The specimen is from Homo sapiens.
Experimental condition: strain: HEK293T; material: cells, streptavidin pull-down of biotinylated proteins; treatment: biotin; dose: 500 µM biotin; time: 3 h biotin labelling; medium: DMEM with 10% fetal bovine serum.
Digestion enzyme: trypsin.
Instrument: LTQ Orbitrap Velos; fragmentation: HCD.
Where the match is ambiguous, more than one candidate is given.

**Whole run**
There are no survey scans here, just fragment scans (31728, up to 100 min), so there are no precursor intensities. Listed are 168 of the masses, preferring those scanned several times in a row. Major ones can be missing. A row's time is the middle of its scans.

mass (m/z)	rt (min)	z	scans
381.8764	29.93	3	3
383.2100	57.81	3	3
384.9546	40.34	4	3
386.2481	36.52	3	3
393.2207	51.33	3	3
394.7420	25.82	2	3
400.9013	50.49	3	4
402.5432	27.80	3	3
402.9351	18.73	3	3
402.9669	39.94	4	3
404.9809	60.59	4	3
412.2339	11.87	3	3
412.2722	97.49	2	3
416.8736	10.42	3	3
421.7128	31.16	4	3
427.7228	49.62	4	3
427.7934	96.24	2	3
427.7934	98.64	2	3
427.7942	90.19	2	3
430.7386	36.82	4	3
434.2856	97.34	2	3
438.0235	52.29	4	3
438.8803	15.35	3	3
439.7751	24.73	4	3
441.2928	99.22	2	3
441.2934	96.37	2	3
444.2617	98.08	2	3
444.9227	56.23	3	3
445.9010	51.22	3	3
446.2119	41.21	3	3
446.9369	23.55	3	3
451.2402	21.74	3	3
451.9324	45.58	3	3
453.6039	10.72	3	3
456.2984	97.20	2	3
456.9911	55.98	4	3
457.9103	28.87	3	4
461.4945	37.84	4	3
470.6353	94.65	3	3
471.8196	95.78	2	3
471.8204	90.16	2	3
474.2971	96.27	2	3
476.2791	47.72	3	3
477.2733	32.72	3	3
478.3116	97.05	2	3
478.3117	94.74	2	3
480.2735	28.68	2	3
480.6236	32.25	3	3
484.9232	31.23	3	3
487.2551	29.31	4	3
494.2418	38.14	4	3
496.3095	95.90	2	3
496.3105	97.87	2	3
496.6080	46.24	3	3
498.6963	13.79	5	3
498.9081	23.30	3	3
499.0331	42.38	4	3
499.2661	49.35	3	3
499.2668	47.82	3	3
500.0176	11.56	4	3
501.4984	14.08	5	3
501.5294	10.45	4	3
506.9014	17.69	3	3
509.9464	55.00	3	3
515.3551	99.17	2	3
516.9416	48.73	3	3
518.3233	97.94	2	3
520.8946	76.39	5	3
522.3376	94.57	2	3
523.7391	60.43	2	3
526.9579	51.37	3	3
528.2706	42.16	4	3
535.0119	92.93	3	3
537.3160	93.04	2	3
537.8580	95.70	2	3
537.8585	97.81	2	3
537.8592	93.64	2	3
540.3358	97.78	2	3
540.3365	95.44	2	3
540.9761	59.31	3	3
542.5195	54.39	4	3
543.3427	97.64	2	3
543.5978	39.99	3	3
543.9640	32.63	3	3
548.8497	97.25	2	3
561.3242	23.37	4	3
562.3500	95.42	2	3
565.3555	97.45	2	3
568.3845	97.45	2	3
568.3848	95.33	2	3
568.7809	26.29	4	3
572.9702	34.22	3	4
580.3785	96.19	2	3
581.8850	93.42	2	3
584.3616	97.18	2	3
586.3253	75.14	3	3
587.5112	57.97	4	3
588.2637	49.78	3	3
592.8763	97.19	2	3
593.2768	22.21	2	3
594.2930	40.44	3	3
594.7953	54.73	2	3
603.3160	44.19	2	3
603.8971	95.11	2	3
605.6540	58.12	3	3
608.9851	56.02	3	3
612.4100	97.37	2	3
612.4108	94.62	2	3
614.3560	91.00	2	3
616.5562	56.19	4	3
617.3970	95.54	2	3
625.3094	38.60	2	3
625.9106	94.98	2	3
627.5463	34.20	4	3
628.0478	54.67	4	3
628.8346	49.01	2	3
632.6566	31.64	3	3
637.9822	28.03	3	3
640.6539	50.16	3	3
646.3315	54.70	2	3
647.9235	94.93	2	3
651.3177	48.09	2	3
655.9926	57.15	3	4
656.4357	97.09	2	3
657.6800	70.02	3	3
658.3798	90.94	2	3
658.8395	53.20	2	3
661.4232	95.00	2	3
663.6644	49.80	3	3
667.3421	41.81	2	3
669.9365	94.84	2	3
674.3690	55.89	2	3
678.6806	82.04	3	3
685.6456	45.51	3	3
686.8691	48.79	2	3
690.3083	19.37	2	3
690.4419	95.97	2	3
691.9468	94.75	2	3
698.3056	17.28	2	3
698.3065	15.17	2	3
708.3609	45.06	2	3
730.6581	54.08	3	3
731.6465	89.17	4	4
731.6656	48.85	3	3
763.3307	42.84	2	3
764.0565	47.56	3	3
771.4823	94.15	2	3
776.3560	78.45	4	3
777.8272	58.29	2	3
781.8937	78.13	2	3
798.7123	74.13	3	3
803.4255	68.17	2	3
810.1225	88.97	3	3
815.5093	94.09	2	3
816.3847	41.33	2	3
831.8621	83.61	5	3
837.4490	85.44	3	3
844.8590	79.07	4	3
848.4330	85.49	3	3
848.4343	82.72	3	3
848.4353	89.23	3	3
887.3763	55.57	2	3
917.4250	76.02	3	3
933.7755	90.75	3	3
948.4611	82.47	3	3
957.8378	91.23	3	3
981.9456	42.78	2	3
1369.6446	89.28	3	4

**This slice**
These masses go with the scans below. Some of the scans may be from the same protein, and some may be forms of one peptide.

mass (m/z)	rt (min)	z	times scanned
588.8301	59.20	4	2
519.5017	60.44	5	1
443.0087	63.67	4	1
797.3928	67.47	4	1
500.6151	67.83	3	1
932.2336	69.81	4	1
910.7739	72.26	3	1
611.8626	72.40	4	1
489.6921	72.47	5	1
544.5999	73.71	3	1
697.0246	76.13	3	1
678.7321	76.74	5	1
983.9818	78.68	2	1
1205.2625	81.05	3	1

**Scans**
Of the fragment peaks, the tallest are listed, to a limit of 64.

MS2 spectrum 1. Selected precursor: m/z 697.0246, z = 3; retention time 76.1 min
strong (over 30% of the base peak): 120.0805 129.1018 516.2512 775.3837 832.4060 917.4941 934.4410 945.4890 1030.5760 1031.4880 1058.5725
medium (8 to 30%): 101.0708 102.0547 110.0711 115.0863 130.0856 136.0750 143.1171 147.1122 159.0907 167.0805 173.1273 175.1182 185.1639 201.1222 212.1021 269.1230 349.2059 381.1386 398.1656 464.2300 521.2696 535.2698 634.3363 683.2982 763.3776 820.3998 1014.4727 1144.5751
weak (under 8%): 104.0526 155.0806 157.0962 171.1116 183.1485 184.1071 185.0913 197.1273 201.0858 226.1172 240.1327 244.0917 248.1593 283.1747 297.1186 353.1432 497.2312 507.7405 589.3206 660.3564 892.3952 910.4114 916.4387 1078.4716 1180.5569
Identified fragments: y1 (147.1122), y2 (248.1593), y3 (349.2059), y4 (464.2300), y5 (535.2698), y6 (634.3363), y7 (763.3776), y8 (820.3998), y9 (934.4410), y10 (1031.4880), y10^2 (516.2512), y11 (1144.5751), b4 (589.3206), b5 (660.3564), b6 (775.3837), b7 (832.4060), b8 (945.4890), b9 (1058.5725), y1-18 (129.1018), y1-17 (130.0856), y9-18 (916.4387), y10-17 (1014.4727), y10-17^2 (507.7405), a8 (917.4941), a9 (1030.5760), int(GI-28) (143.1171), int(GI) (171.1116), int(PN-28) (184.1071), int(PN) (212.1021), int(ADG) (244.0917), int(PNG) (269.1230), int(PNGE) (398.1656), int(PNGEV) (497.2312), imm. E (102.0547), imm. W (159.0907)
Putative peptide: RVWFADGILPNGEVADTTK (0.99)

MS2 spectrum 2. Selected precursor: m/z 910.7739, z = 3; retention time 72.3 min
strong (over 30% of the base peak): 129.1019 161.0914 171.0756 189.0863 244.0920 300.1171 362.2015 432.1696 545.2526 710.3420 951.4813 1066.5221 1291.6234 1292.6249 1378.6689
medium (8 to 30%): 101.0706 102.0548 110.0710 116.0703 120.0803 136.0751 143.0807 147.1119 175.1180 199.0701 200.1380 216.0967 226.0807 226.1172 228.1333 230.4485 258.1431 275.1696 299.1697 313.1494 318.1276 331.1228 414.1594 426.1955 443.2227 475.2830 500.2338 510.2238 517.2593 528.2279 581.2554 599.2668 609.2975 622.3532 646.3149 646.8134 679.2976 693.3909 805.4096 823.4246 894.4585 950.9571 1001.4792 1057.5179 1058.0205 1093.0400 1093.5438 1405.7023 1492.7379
Identified fragments: y1 (147.1119), y2 (275.1696), y3 (362.2015), y4 (475.2830), y5 (622.3532), y6 (693.3909), y8 (894.4585), y9 (951.4813), y10 (1066.5221), y12 (1292.6249), y12^2 (646.8134), y13 (1405.7023), y14 (1492.7379), y18^2 (950.9571), y19^2 (1001.4792), y20^2 (1058.0205), y21^2 (1093.5438), b2 (189.0863), b3 (318.1276), b4 (432.1696), b5 (545.2526), y1-18 (129.1019), y2-17 (258.1431), b2-18 (171.0756), b3-18 (300.1171), b4-18 (414.1594), b5-17 (528.2279), b6-17 (599.2668), a2 (161.0914), a5 (517.2593), int(NL-28) (200.1380), int(SQ) (216.0967), int(EN-18) (226.0807), int(NL) (228.1333), int(EN) (244.0920), int(NLA) (299.1697), int(SEN) (331.1228), imm. Q (101.0706), imm. E (102.0548), imm. H (110.0710), imm. F (120.0803)
Putative peptide: TSENLALTGVDHSLPQ[Deamidated]DGSNAFISQK (0.85)

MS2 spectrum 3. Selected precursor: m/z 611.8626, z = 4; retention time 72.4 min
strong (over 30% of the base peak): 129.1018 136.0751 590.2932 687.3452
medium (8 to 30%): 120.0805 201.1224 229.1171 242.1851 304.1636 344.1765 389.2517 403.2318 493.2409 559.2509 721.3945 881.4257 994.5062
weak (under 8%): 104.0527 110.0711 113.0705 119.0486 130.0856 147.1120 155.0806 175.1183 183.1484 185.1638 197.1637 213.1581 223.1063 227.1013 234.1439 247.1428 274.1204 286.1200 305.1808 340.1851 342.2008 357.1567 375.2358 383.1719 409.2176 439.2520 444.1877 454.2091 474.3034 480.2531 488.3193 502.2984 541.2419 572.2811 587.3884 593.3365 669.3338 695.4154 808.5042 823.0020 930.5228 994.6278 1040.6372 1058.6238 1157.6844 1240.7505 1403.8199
Identified fragments: y1 (147.1120), y2 (234.1439), y3 (305.1808), y5 (493.2409), y6 (590.2932), y7 (687.3452), y7^2 (344.1765), b2 (242.1851), b3 (389.2517), b4 (488.3193), b5 (587.3884), b14^2 (823.0020), y1-18 (129.1018), y1-17 (130.0856), y6-18 (572.2811), y7-18 (669.3338), int(PG) (155.0806), int(LV-28) (185.1638), int(IS) (201.1224), int(LV) (213.1581), int(PE) (227.1013), int(FV) (247.1428), int(PGM) (286.1200), int(PEL) (340.1851), int(ELV) (342.2008), int(PGMA) (357.1567), int(KFV) (375.2358), int(PPGM) (383.1719), int(PELV) (439.2520), int(PGMAS) (444.1877), int(PPGMA) (454.2091), int(KFVV) (474.3034), int(PPGMAS) (541.2419), imm. M (104.0527), imm. F (120.0805), imm. Y (136.0751)
Putative peptide: IKFVVKKPELVISYLPPGMASK (0.99)

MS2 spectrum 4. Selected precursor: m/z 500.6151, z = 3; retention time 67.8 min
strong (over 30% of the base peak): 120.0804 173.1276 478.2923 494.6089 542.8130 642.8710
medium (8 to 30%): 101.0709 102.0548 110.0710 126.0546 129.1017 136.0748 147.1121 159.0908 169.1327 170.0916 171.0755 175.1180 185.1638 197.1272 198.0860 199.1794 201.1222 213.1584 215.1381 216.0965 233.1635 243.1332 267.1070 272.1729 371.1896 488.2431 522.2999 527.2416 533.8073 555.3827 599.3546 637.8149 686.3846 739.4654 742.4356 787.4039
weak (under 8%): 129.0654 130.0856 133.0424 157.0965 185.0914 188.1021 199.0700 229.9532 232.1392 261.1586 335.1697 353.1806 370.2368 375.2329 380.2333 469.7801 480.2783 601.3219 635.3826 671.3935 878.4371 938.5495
Identified fragments: y1 (175.1180), y2 (272.1729), y6^2 (380.2333), y8^2 (478.2923), y9^2 (542.8130), y10^2 (599.3546), y11^2 (642.8710), y12^2 (686.3846), b2 (216.0965), y5-17 (671.3935), y6-17 (742.4356), y8-17 (938.5495), y8-17^2 (469.7801), y9-18^2 (533.8073), b2-18 (198.0860), b2-17 (199.0700), b5-18 (527.2416), a1 (101.0709), a2 (188.1021), p-18^3 (494.6089), int(PV-28) (169.1327), int(SL-28) (173.1276), int(PV) (197.1272), int(SL) (201.1222), int(LE-28) (215.1381), int(LE) (243.1332), imm. E (102.0548), imm. F (120.0804)
Putative peptide: QSSLEPVAFRLPR (0.99)

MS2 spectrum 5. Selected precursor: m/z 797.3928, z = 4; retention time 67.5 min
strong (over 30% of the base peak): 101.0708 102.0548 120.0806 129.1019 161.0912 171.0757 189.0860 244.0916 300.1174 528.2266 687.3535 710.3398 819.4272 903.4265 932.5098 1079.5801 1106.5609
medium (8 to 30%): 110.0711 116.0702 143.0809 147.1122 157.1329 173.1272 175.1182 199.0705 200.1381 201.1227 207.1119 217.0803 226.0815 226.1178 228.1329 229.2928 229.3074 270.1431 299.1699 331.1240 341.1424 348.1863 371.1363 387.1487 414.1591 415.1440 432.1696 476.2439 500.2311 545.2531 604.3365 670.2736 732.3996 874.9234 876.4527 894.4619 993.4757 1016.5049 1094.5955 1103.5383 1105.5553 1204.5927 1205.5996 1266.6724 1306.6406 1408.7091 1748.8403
Relative to scan 2, the neutral mass is about 456.24 Da heavier. Shared peaks include that scan's b2, b4, b5 and y1. Moved by the same mass, divided by the ion's charge: that scan's y12 to 1748.8403 (y16 here), y12^2 to 874.9234 (y16^2 here).
Identified fragments: y1 (147.1122), y3 (348.1863), y4 (476.2439), y5 (604.3365), y6 (732.3996), y7 (819.4272), y8 (932.5098), y9 (1079.5801), y13 (1408.7091), y16 (1748.8403), y16^2 (874.9234), b2 (189.0860), b4 (432.1696), b5 (545.2531), y1-18 (129.1019), b2-18 (171.0757), b3-18 (300.1174), b4-18 (414.1591), b4-17 (415.1440), b5-17 (528.2266), a2 (161.0912), int(SL-28) (173.1272), int(SE-18) (199.0705), int(NL-28) (200.1381), int(SL) (201.1227), int(SE) (217.0803), int(EN-18) (226.0815), int(PQ) (226.1178), int(NL) (228.1329), int(EN) (244.0916), int(NLA) (299.1699), int(SEN) (331.1240), int(PQD) (341.1424), imm. Q (101.0708), imm. E (102.0548), imm. H (110.0711), imm. F (120.0806)
Putative peptide: TSENLALTGVDHSLPQDGSNAFISQKQNSK (0.90)

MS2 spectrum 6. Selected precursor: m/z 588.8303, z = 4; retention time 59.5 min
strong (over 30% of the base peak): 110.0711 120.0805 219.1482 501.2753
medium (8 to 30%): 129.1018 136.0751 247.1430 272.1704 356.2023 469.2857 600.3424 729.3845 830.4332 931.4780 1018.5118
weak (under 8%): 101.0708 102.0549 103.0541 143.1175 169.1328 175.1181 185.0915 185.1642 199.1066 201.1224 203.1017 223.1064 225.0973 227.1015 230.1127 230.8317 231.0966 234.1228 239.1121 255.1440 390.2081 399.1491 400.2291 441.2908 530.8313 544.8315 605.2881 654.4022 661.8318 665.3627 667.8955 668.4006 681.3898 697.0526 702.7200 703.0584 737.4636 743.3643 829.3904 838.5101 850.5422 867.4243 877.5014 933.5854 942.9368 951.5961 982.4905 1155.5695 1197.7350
Identified fragments: y1 (175.1181), y2 (272.1704), y3 (400.2291), y4 (501.2753), y5 (600.3424), y6 (729.3845), y7 (830.4332), y8 (931.4780), y9 (1018.5118), y10 (1155.5695), y18^3 (702.7200), b2 (247.1430), b10 (1197.7350), b11^2 (667.8955), y2-17 (255.1440), a2 (219.1482), int(TT-18) (185.0915), int(PE-28) (199.1066), int(VT) (201.1224), int(TT) (203.1017), int(HS) (225.0973), int(PE) (227.1015), int(TQ) (230.1127), int(TE) (231.0966), int(TH) (239.1121), imm. Q (101.0708), imm. E (102.0549), imm. H (110.0711), imm. F (120.0805), b11^2+i (668.4006), y18^3+i (703.0584)
Putative peptide: FVIKRPELLTHSTTEVTQPR (0.99)

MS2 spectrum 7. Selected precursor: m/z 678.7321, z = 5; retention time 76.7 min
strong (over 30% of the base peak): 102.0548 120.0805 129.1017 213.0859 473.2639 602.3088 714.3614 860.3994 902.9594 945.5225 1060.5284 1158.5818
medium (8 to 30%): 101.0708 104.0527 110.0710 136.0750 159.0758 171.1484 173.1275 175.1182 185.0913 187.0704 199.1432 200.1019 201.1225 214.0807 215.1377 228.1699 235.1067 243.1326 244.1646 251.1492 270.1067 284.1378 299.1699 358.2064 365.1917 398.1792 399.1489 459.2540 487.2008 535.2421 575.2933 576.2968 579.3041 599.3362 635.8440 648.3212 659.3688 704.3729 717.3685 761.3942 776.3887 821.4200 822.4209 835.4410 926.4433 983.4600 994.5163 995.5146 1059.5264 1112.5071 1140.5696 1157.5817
Identified fragments: y1 (175.1182), y7 (945.5225), y7^2 (473.2639), y9^2 (579.3041), y10^2 (635.8440), y11^2 (704.3729), y12^2 (761.3942), y14^2 (902.9594), y14^3 (602.3088), y22^3 (860.3994), b2 (228.1699), b5 (599.3362), b6 (714.3614), b8 (926.4433), b9 (983.4600), b10 (1112.5071), y9-17 (1140.5696), int(GE-28) (159.0758), int(SI-28) (173.1275), int(DP-28) (185.0913), int(GE) (187.0704), int(SI) (201.1225), int(DP) (213.0859), int(LE-28) (215.1377), int(LE) (243.1326), int(HL) (251.1492), int(PDG) (270.1067), int(PW) (284.1378), int(NHL) (365.1917), int(PWN) (398.1792), int(PDGE) (399.1489), int(LEED) (487.2008), int(PWNH) (535.2421), int(PWNHL) (648.3212), imm. Q (101.0708), imm. E (102.0548), imm. H (110.0710), imm. F (120.0805)
Putative peptide: VKLEEDPDGEEGSSIPWNHLPDPEIFRQR (0.99)

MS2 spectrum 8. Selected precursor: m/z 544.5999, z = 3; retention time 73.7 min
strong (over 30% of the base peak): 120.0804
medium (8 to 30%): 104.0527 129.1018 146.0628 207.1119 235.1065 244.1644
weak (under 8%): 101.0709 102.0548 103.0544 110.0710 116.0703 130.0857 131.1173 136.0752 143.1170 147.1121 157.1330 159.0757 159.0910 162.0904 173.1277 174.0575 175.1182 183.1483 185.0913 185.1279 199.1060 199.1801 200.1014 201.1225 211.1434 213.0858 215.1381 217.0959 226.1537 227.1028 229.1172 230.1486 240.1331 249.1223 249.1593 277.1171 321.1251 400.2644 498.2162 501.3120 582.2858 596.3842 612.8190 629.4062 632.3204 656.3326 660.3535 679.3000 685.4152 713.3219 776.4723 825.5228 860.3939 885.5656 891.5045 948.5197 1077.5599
Identified fragments: y1 (147.1121), y2 (244.1644), y3 (400.2644), y4 (501.3120), y5 (629.4062), y6 (776.4723), y7 (891.5045), y8 (948.5197), y9 (1077.5599), y10^2 (612.8190), y11^2 (656.3326), b1 (174.0575), b2 (321.1251), y1-18 (129.1018), y1-17 (130.0857), y2-18 (226.1537), a1 (146.0628), int(FS-28) (207.1119), int(FS-18) (217.0959), int(KT) (230.1486), int(FS) (235.1065), int(FE-28) (249.1223), int(FE) (277.1171), imm. E (102.0548), imm. M (104.0527), imm. F (120.0804)
Putative peptide: [Acetyl]-MFSFEGDFKTRPK (0.99)

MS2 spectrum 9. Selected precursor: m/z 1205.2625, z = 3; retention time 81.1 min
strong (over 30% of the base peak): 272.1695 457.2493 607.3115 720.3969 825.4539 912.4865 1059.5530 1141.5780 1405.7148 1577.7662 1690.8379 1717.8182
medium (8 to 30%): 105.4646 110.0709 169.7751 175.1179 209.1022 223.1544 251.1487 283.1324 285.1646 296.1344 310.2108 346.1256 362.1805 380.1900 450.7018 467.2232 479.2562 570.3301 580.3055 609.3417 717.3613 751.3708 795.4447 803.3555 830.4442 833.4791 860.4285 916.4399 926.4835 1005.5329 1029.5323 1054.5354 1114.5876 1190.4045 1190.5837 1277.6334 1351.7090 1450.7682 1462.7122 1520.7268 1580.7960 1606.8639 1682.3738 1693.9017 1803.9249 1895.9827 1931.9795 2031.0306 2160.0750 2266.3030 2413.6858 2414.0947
Identified fragments: y1 (175.1179), y2 (272.1695), y4 (457.2493), y5 (570.3301), y8 (825.4539), y9 (912.4865), y10 (1059.5530), y11 (1190.5837), y12 (1277.6334), y14 (1462.7122), y17 (1717.8182), b2 (285.1646), b5 (609.3417), b7 (795.4447), b8 (926.4835), b9 (1054.5354), b10 (1141.5780), b12 (1351.7090), b13 (1450.7682), b15 (1606.8639), b18 (1895.9827), int(PLV) (310.2108)
Putative peptide: RQPNISVMQSPLVGVTSTPGTGQSMFSPASIGQPR via the M+1 peak (0.40)

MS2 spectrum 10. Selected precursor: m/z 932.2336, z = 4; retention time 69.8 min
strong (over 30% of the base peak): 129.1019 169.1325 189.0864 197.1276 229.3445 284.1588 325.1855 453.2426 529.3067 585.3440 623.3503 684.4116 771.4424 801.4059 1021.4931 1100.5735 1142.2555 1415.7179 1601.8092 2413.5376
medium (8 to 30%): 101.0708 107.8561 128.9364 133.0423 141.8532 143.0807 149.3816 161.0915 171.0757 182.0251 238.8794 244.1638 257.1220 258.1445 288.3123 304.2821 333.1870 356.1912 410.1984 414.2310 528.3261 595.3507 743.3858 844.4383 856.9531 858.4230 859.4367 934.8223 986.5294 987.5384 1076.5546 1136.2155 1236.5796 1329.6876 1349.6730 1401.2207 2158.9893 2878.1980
Identified fragments: y2 (244.1638), y5 (528.3261), y6 (585.3440), y7 (684.4116), y8 (771.4424), y10 (986.5294), y11 (1100.5735), y14 (1415.7179), y16 (1601.8092), y16^2 (801.4059), y27^2 (1401.2207), y31^3 (1076.5546), b2 (189.0864), y1-18 (129.1019), y20-17^2 (1021.4931), b2-18 (171.0757), b3-18 (284.1588), a2 (161.0915), int(PV-28) (169.1325), int(PV) (197.1276), int(QQ) (257.1220), int(PVQ) (325.1855), int(VQQ) (356.1912), int(PTSK) (414.2310), int(PVQQ) (453.2426), int(PVQQGL) (623.3503), imm. Q (101.0708), y10+i (987.5384)
Putative peptide: STIPVQQGLPTSKSEITN[Deamidated]QLSVSDINSQSVGGARPK via the M+1 peak (0.50); or STIPVQQGLPTSKSEITNQLSVSDINSQSVGGARPK via the M+2 peak (0.20); or STIPVQQGLPTSKSEITNQ[Deamidated]LSVSDINSQSVGGARPK via the M+1 peak (0.10)
A deamidated peptide is hard to tell from a heavier isotope of the unmodified one.

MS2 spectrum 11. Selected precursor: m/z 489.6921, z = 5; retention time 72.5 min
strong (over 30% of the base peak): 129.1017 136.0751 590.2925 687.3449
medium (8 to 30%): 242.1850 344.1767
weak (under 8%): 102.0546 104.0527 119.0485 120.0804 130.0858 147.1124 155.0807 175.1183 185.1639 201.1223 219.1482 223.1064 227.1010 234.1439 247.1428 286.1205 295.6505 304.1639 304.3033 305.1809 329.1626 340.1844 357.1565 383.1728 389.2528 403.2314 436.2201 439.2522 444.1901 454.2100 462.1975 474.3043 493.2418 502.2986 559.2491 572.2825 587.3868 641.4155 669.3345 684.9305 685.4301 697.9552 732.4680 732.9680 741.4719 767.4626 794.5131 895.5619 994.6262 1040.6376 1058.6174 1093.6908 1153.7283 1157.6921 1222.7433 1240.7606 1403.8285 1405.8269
The same neutral mass as scan 3, in a different charge state and at about the same time. The peaks in common include that scan's b5, y1, y2, y3, y5, y6, y7 and y7^2.
Identified fragments: y1 (147.1124), y2 (234.1439), y3 (305.1809), y4 (436.2201), y5 (493.2418), y6 (590.2925), y6^2 (295.6505), y7 (687.3449), y7^2 (344.1767), b2 (242.1850), b3 (389.2528), b5 (587.3868), b11^2 (641.4155), b12^2 (697.9552), b13^2 (741.4719), y1-18 (129.1017), y1-17 (130.0858), y6-18 (572.2825), y7-18 (669.3345), b13-18^2 (732.4680), int(PG) (155.0807), int(IS) (201.1223), int(FV-28) (219.1482), int(PE) (227.1010), int(FV) (247.1428), int(PGM) (286.1205), int(PEL) (340.1844), int(PGMA) (357.1565), int(PPGM) (383.1728), int(PELV) (439.2522), int(PGMAS) (444.1901), int(PPGMA) (454.2100), int(KFVV) (474.3043), imm. E (102.0546), imm. M (104.0527), imm. F (120.0804), imm. Y (136.0751), b13-18^2+i (732.9680)
Putative peptide: IKFVVKKPELVISYLPPGMASK (0.99)

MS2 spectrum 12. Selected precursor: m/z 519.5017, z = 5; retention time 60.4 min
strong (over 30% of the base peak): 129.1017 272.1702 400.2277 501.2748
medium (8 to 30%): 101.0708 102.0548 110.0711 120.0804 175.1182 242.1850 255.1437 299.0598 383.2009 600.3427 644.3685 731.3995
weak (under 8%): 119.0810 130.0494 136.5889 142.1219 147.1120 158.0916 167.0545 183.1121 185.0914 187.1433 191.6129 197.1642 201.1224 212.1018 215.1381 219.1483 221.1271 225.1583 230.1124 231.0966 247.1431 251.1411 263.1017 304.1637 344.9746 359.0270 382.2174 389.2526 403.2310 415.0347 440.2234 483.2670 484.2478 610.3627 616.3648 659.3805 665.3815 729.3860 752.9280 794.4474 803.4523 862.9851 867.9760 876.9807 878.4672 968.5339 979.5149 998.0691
Compared with scan 6, the neutral mass is about 241.18 Da heavier. Recurring here: that scan's y1, y2, y3, y4, y5 and y6.
Identified fragments: y1 (175.1182), y2 (272.1702), y2^2 (136.5889), y3 (400.2277), y4 (501.2748), y4^2 (251.1411), y5 (600.3427), y6 (729.3860), b2 (242.1850), b3 (389.2526), b17^3 (665.3815), y1-17 (158.0916), y2-17 (255.1437), y3-18 (382.2174), y3-17 (383.2009), y4-18 (483.2670), y4-17 (484.2478), b2-17 (225.1583), int(VT-18) (183.1121), int(LT-28) (187.1433), int(VT) (201.1224), int(TQ-18) (212.1018), int(LT) (215.1381), int(FV-28) (219.1483), int(TQ) (230.1124), int(TE) (231.0966), int(FV) (247.1431), imm. Q (101.0708), imm. E (102.0548), imm. H (110.0711), imm. F (120.0804)
Putative peptide: IKFVIKRPELLTHSTTEVTQPR (0.90)

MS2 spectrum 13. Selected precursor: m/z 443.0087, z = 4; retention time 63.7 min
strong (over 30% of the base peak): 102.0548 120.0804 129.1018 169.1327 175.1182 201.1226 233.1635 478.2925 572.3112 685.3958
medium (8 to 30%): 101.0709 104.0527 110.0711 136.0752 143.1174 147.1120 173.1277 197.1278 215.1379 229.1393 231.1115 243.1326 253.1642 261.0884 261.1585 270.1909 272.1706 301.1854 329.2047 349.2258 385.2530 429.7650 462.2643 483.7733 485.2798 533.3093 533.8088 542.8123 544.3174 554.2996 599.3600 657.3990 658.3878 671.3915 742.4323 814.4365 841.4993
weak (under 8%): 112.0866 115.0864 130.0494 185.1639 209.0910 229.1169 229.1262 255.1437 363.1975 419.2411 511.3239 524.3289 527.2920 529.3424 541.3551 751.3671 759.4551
Against scan 4, this peptide measures about 269.18 Da heavier. The peaks in common include that scan's y1, y2, y8^2, y9^2 and y10^2. Shifted by that mass: scan 4's b2 to 485.2798 (b4 here).
Identified fragments: y1 (175.1182), y2 (272.1706), y3 (385.2530), y4 (541.3551), y6 (759.4551), y7^2 (429.7650), y8^2 (478.2925), y9^2 (542.8123), y10^2 (599.3600), b2 (270.1909), b4 (485.2798), b5 (572.3112), b6 (685.3958), b7 (814.4365), b12^3 (462.2643), y2-17 (255.1437), y4-17 (524.3289), y5-17 (671.3915), y6-17 (742.4323), y7-17 (841.4993), y9-18^2 (533.8088), b2-17 (253.1642), b5-18 (554.2996), a5 (544.3174), a6 (657.3990), int(PV-28) (169.1327), int(SL-28) (173.1277), int(PV) (197.1278), int(SL) (201.1226), int(LE-28) (215.1379), int(LE) (243.1326), imm. Q (101.0709), imm. E (102.0548), imm. R-17 (112.0866), imm. F (120.0804)
Putative peptide: LRQSSLEPVAFRLPR (0.99)

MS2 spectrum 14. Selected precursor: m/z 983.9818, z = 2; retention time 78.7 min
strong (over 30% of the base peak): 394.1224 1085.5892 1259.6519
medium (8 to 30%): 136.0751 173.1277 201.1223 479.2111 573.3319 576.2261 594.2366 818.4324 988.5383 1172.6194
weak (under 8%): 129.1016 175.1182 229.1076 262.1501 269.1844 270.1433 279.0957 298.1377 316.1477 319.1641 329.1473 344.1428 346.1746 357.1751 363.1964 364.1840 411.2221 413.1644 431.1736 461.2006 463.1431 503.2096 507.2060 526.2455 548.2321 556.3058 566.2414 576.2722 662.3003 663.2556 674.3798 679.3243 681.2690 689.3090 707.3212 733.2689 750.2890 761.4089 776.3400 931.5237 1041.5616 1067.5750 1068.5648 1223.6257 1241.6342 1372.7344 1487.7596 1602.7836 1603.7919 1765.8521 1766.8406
Identified fragments: y1 (175.1182), y2 (262.1501), y3 (363.1964), y5 (573.3319), y6 (674.3798), y7 (761.4089), y8 (818.4324), y9 (931.5237), y10 (988.5383), y11 (1085.5892), y12 (1172.6194), y13 (1259.6519), y14 (1372.7344), y15 (1487.7596), y16 (1602.7836), y17 (1765.8521), b2 (201.1223), b3 (364.1840), b4 (479.2111), b5 (594.2366), b6 (707.3212), y5-17 (556.3058), y11-18 (1067.5750), y11-17 (1068.5648), y13-18 (1241.6342), b3-18 (346.1746), b4-18 (461.2006), b5-18 (576.2261), b6-18 (689.3090), b7-18 (776.3400), a2 (173.1277), a5 (566.2414), a6 (679.3243), int(YD) (279.0957), int(DIS-18) (298.1377), int(DIS) (316.1477), int(SSPG) (329.1473), int(DDI) (344.1428), int(YDD) (394.1224), int(DDIS) (431.1736), int(IYDD) (507.2060), imm. Y (136.0751), y16+i (1603.7919), y17+i (1766.8406)
Putative peptide: SIYDDISSPGLGSTPLTSR via the M+1 peak (0.40)

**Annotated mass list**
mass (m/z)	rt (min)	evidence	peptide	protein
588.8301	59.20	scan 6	FVIKRPELLTHSTTEVTQPR	GTF2I
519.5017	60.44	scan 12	IKFVIKRPELLTHSTTEVTQPR	GTF2I
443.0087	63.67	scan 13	LRQSSLEPVAFRLPR	CORO7
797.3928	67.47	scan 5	TSENLALTGVDHSLPQDGSNAFISQKQNSK	CCNT1
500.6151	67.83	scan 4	QSSLEPVAFRLPR	CORO7
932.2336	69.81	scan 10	STIPVQQGLPTSKSEITN[Deamidated]QLSVSDINSQSVGGARPK via the M+1 peak (only a guess)	ZFYVE16, if the peptide is right
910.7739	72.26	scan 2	TSENLALTGVDHSLPQ[Deamidated]DGSNAFISQK	CCNT1
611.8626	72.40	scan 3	IKFVVKKPELVISYLPPGMASK	GTF2I
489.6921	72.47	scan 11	IKFVVKKPELVISYLPPGMASK	GTF2I
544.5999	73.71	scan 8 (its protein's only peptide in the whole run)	[Acetyl]-MFSFEGDFKTRPK	UBE3C (rests on one peptide)
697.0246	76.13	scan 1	RVWFADGILPNGEVADTTK	ZFYVE16
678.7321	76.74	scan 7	VKLEEDPDGEEGSSIPWNHLPDPEIFRQR	ZNF24
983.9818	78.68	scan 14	SIYDDISSPGLGSTPLTSR via the M+1 peak (only a guess)	NUP35, if the peptide is right
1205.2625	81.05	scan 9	RQPNISVMQSPLVGVTSTPGTGQSMFSPASIGQPR via the M+1 peak (only a guess)	NUP35, if the peptide is right

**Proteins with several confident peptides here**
- Scans 2 and 5: 2 peptides of Cyclin-T1 (CCNT1, O60563). These scans cover residues 351-380 of its 726 residues.
- Scans 3, 6, 11 and 12: 3 peptides of General transcription factor II-I (GTF2I, P78347). These scans cover residues 534-555 and 639-660 of its 998 residues.
- Scans 4 and 13: 2 peptides of Coronin-7 (CORO7, P57737). These scans cover residues 803-817 of its 925 residues.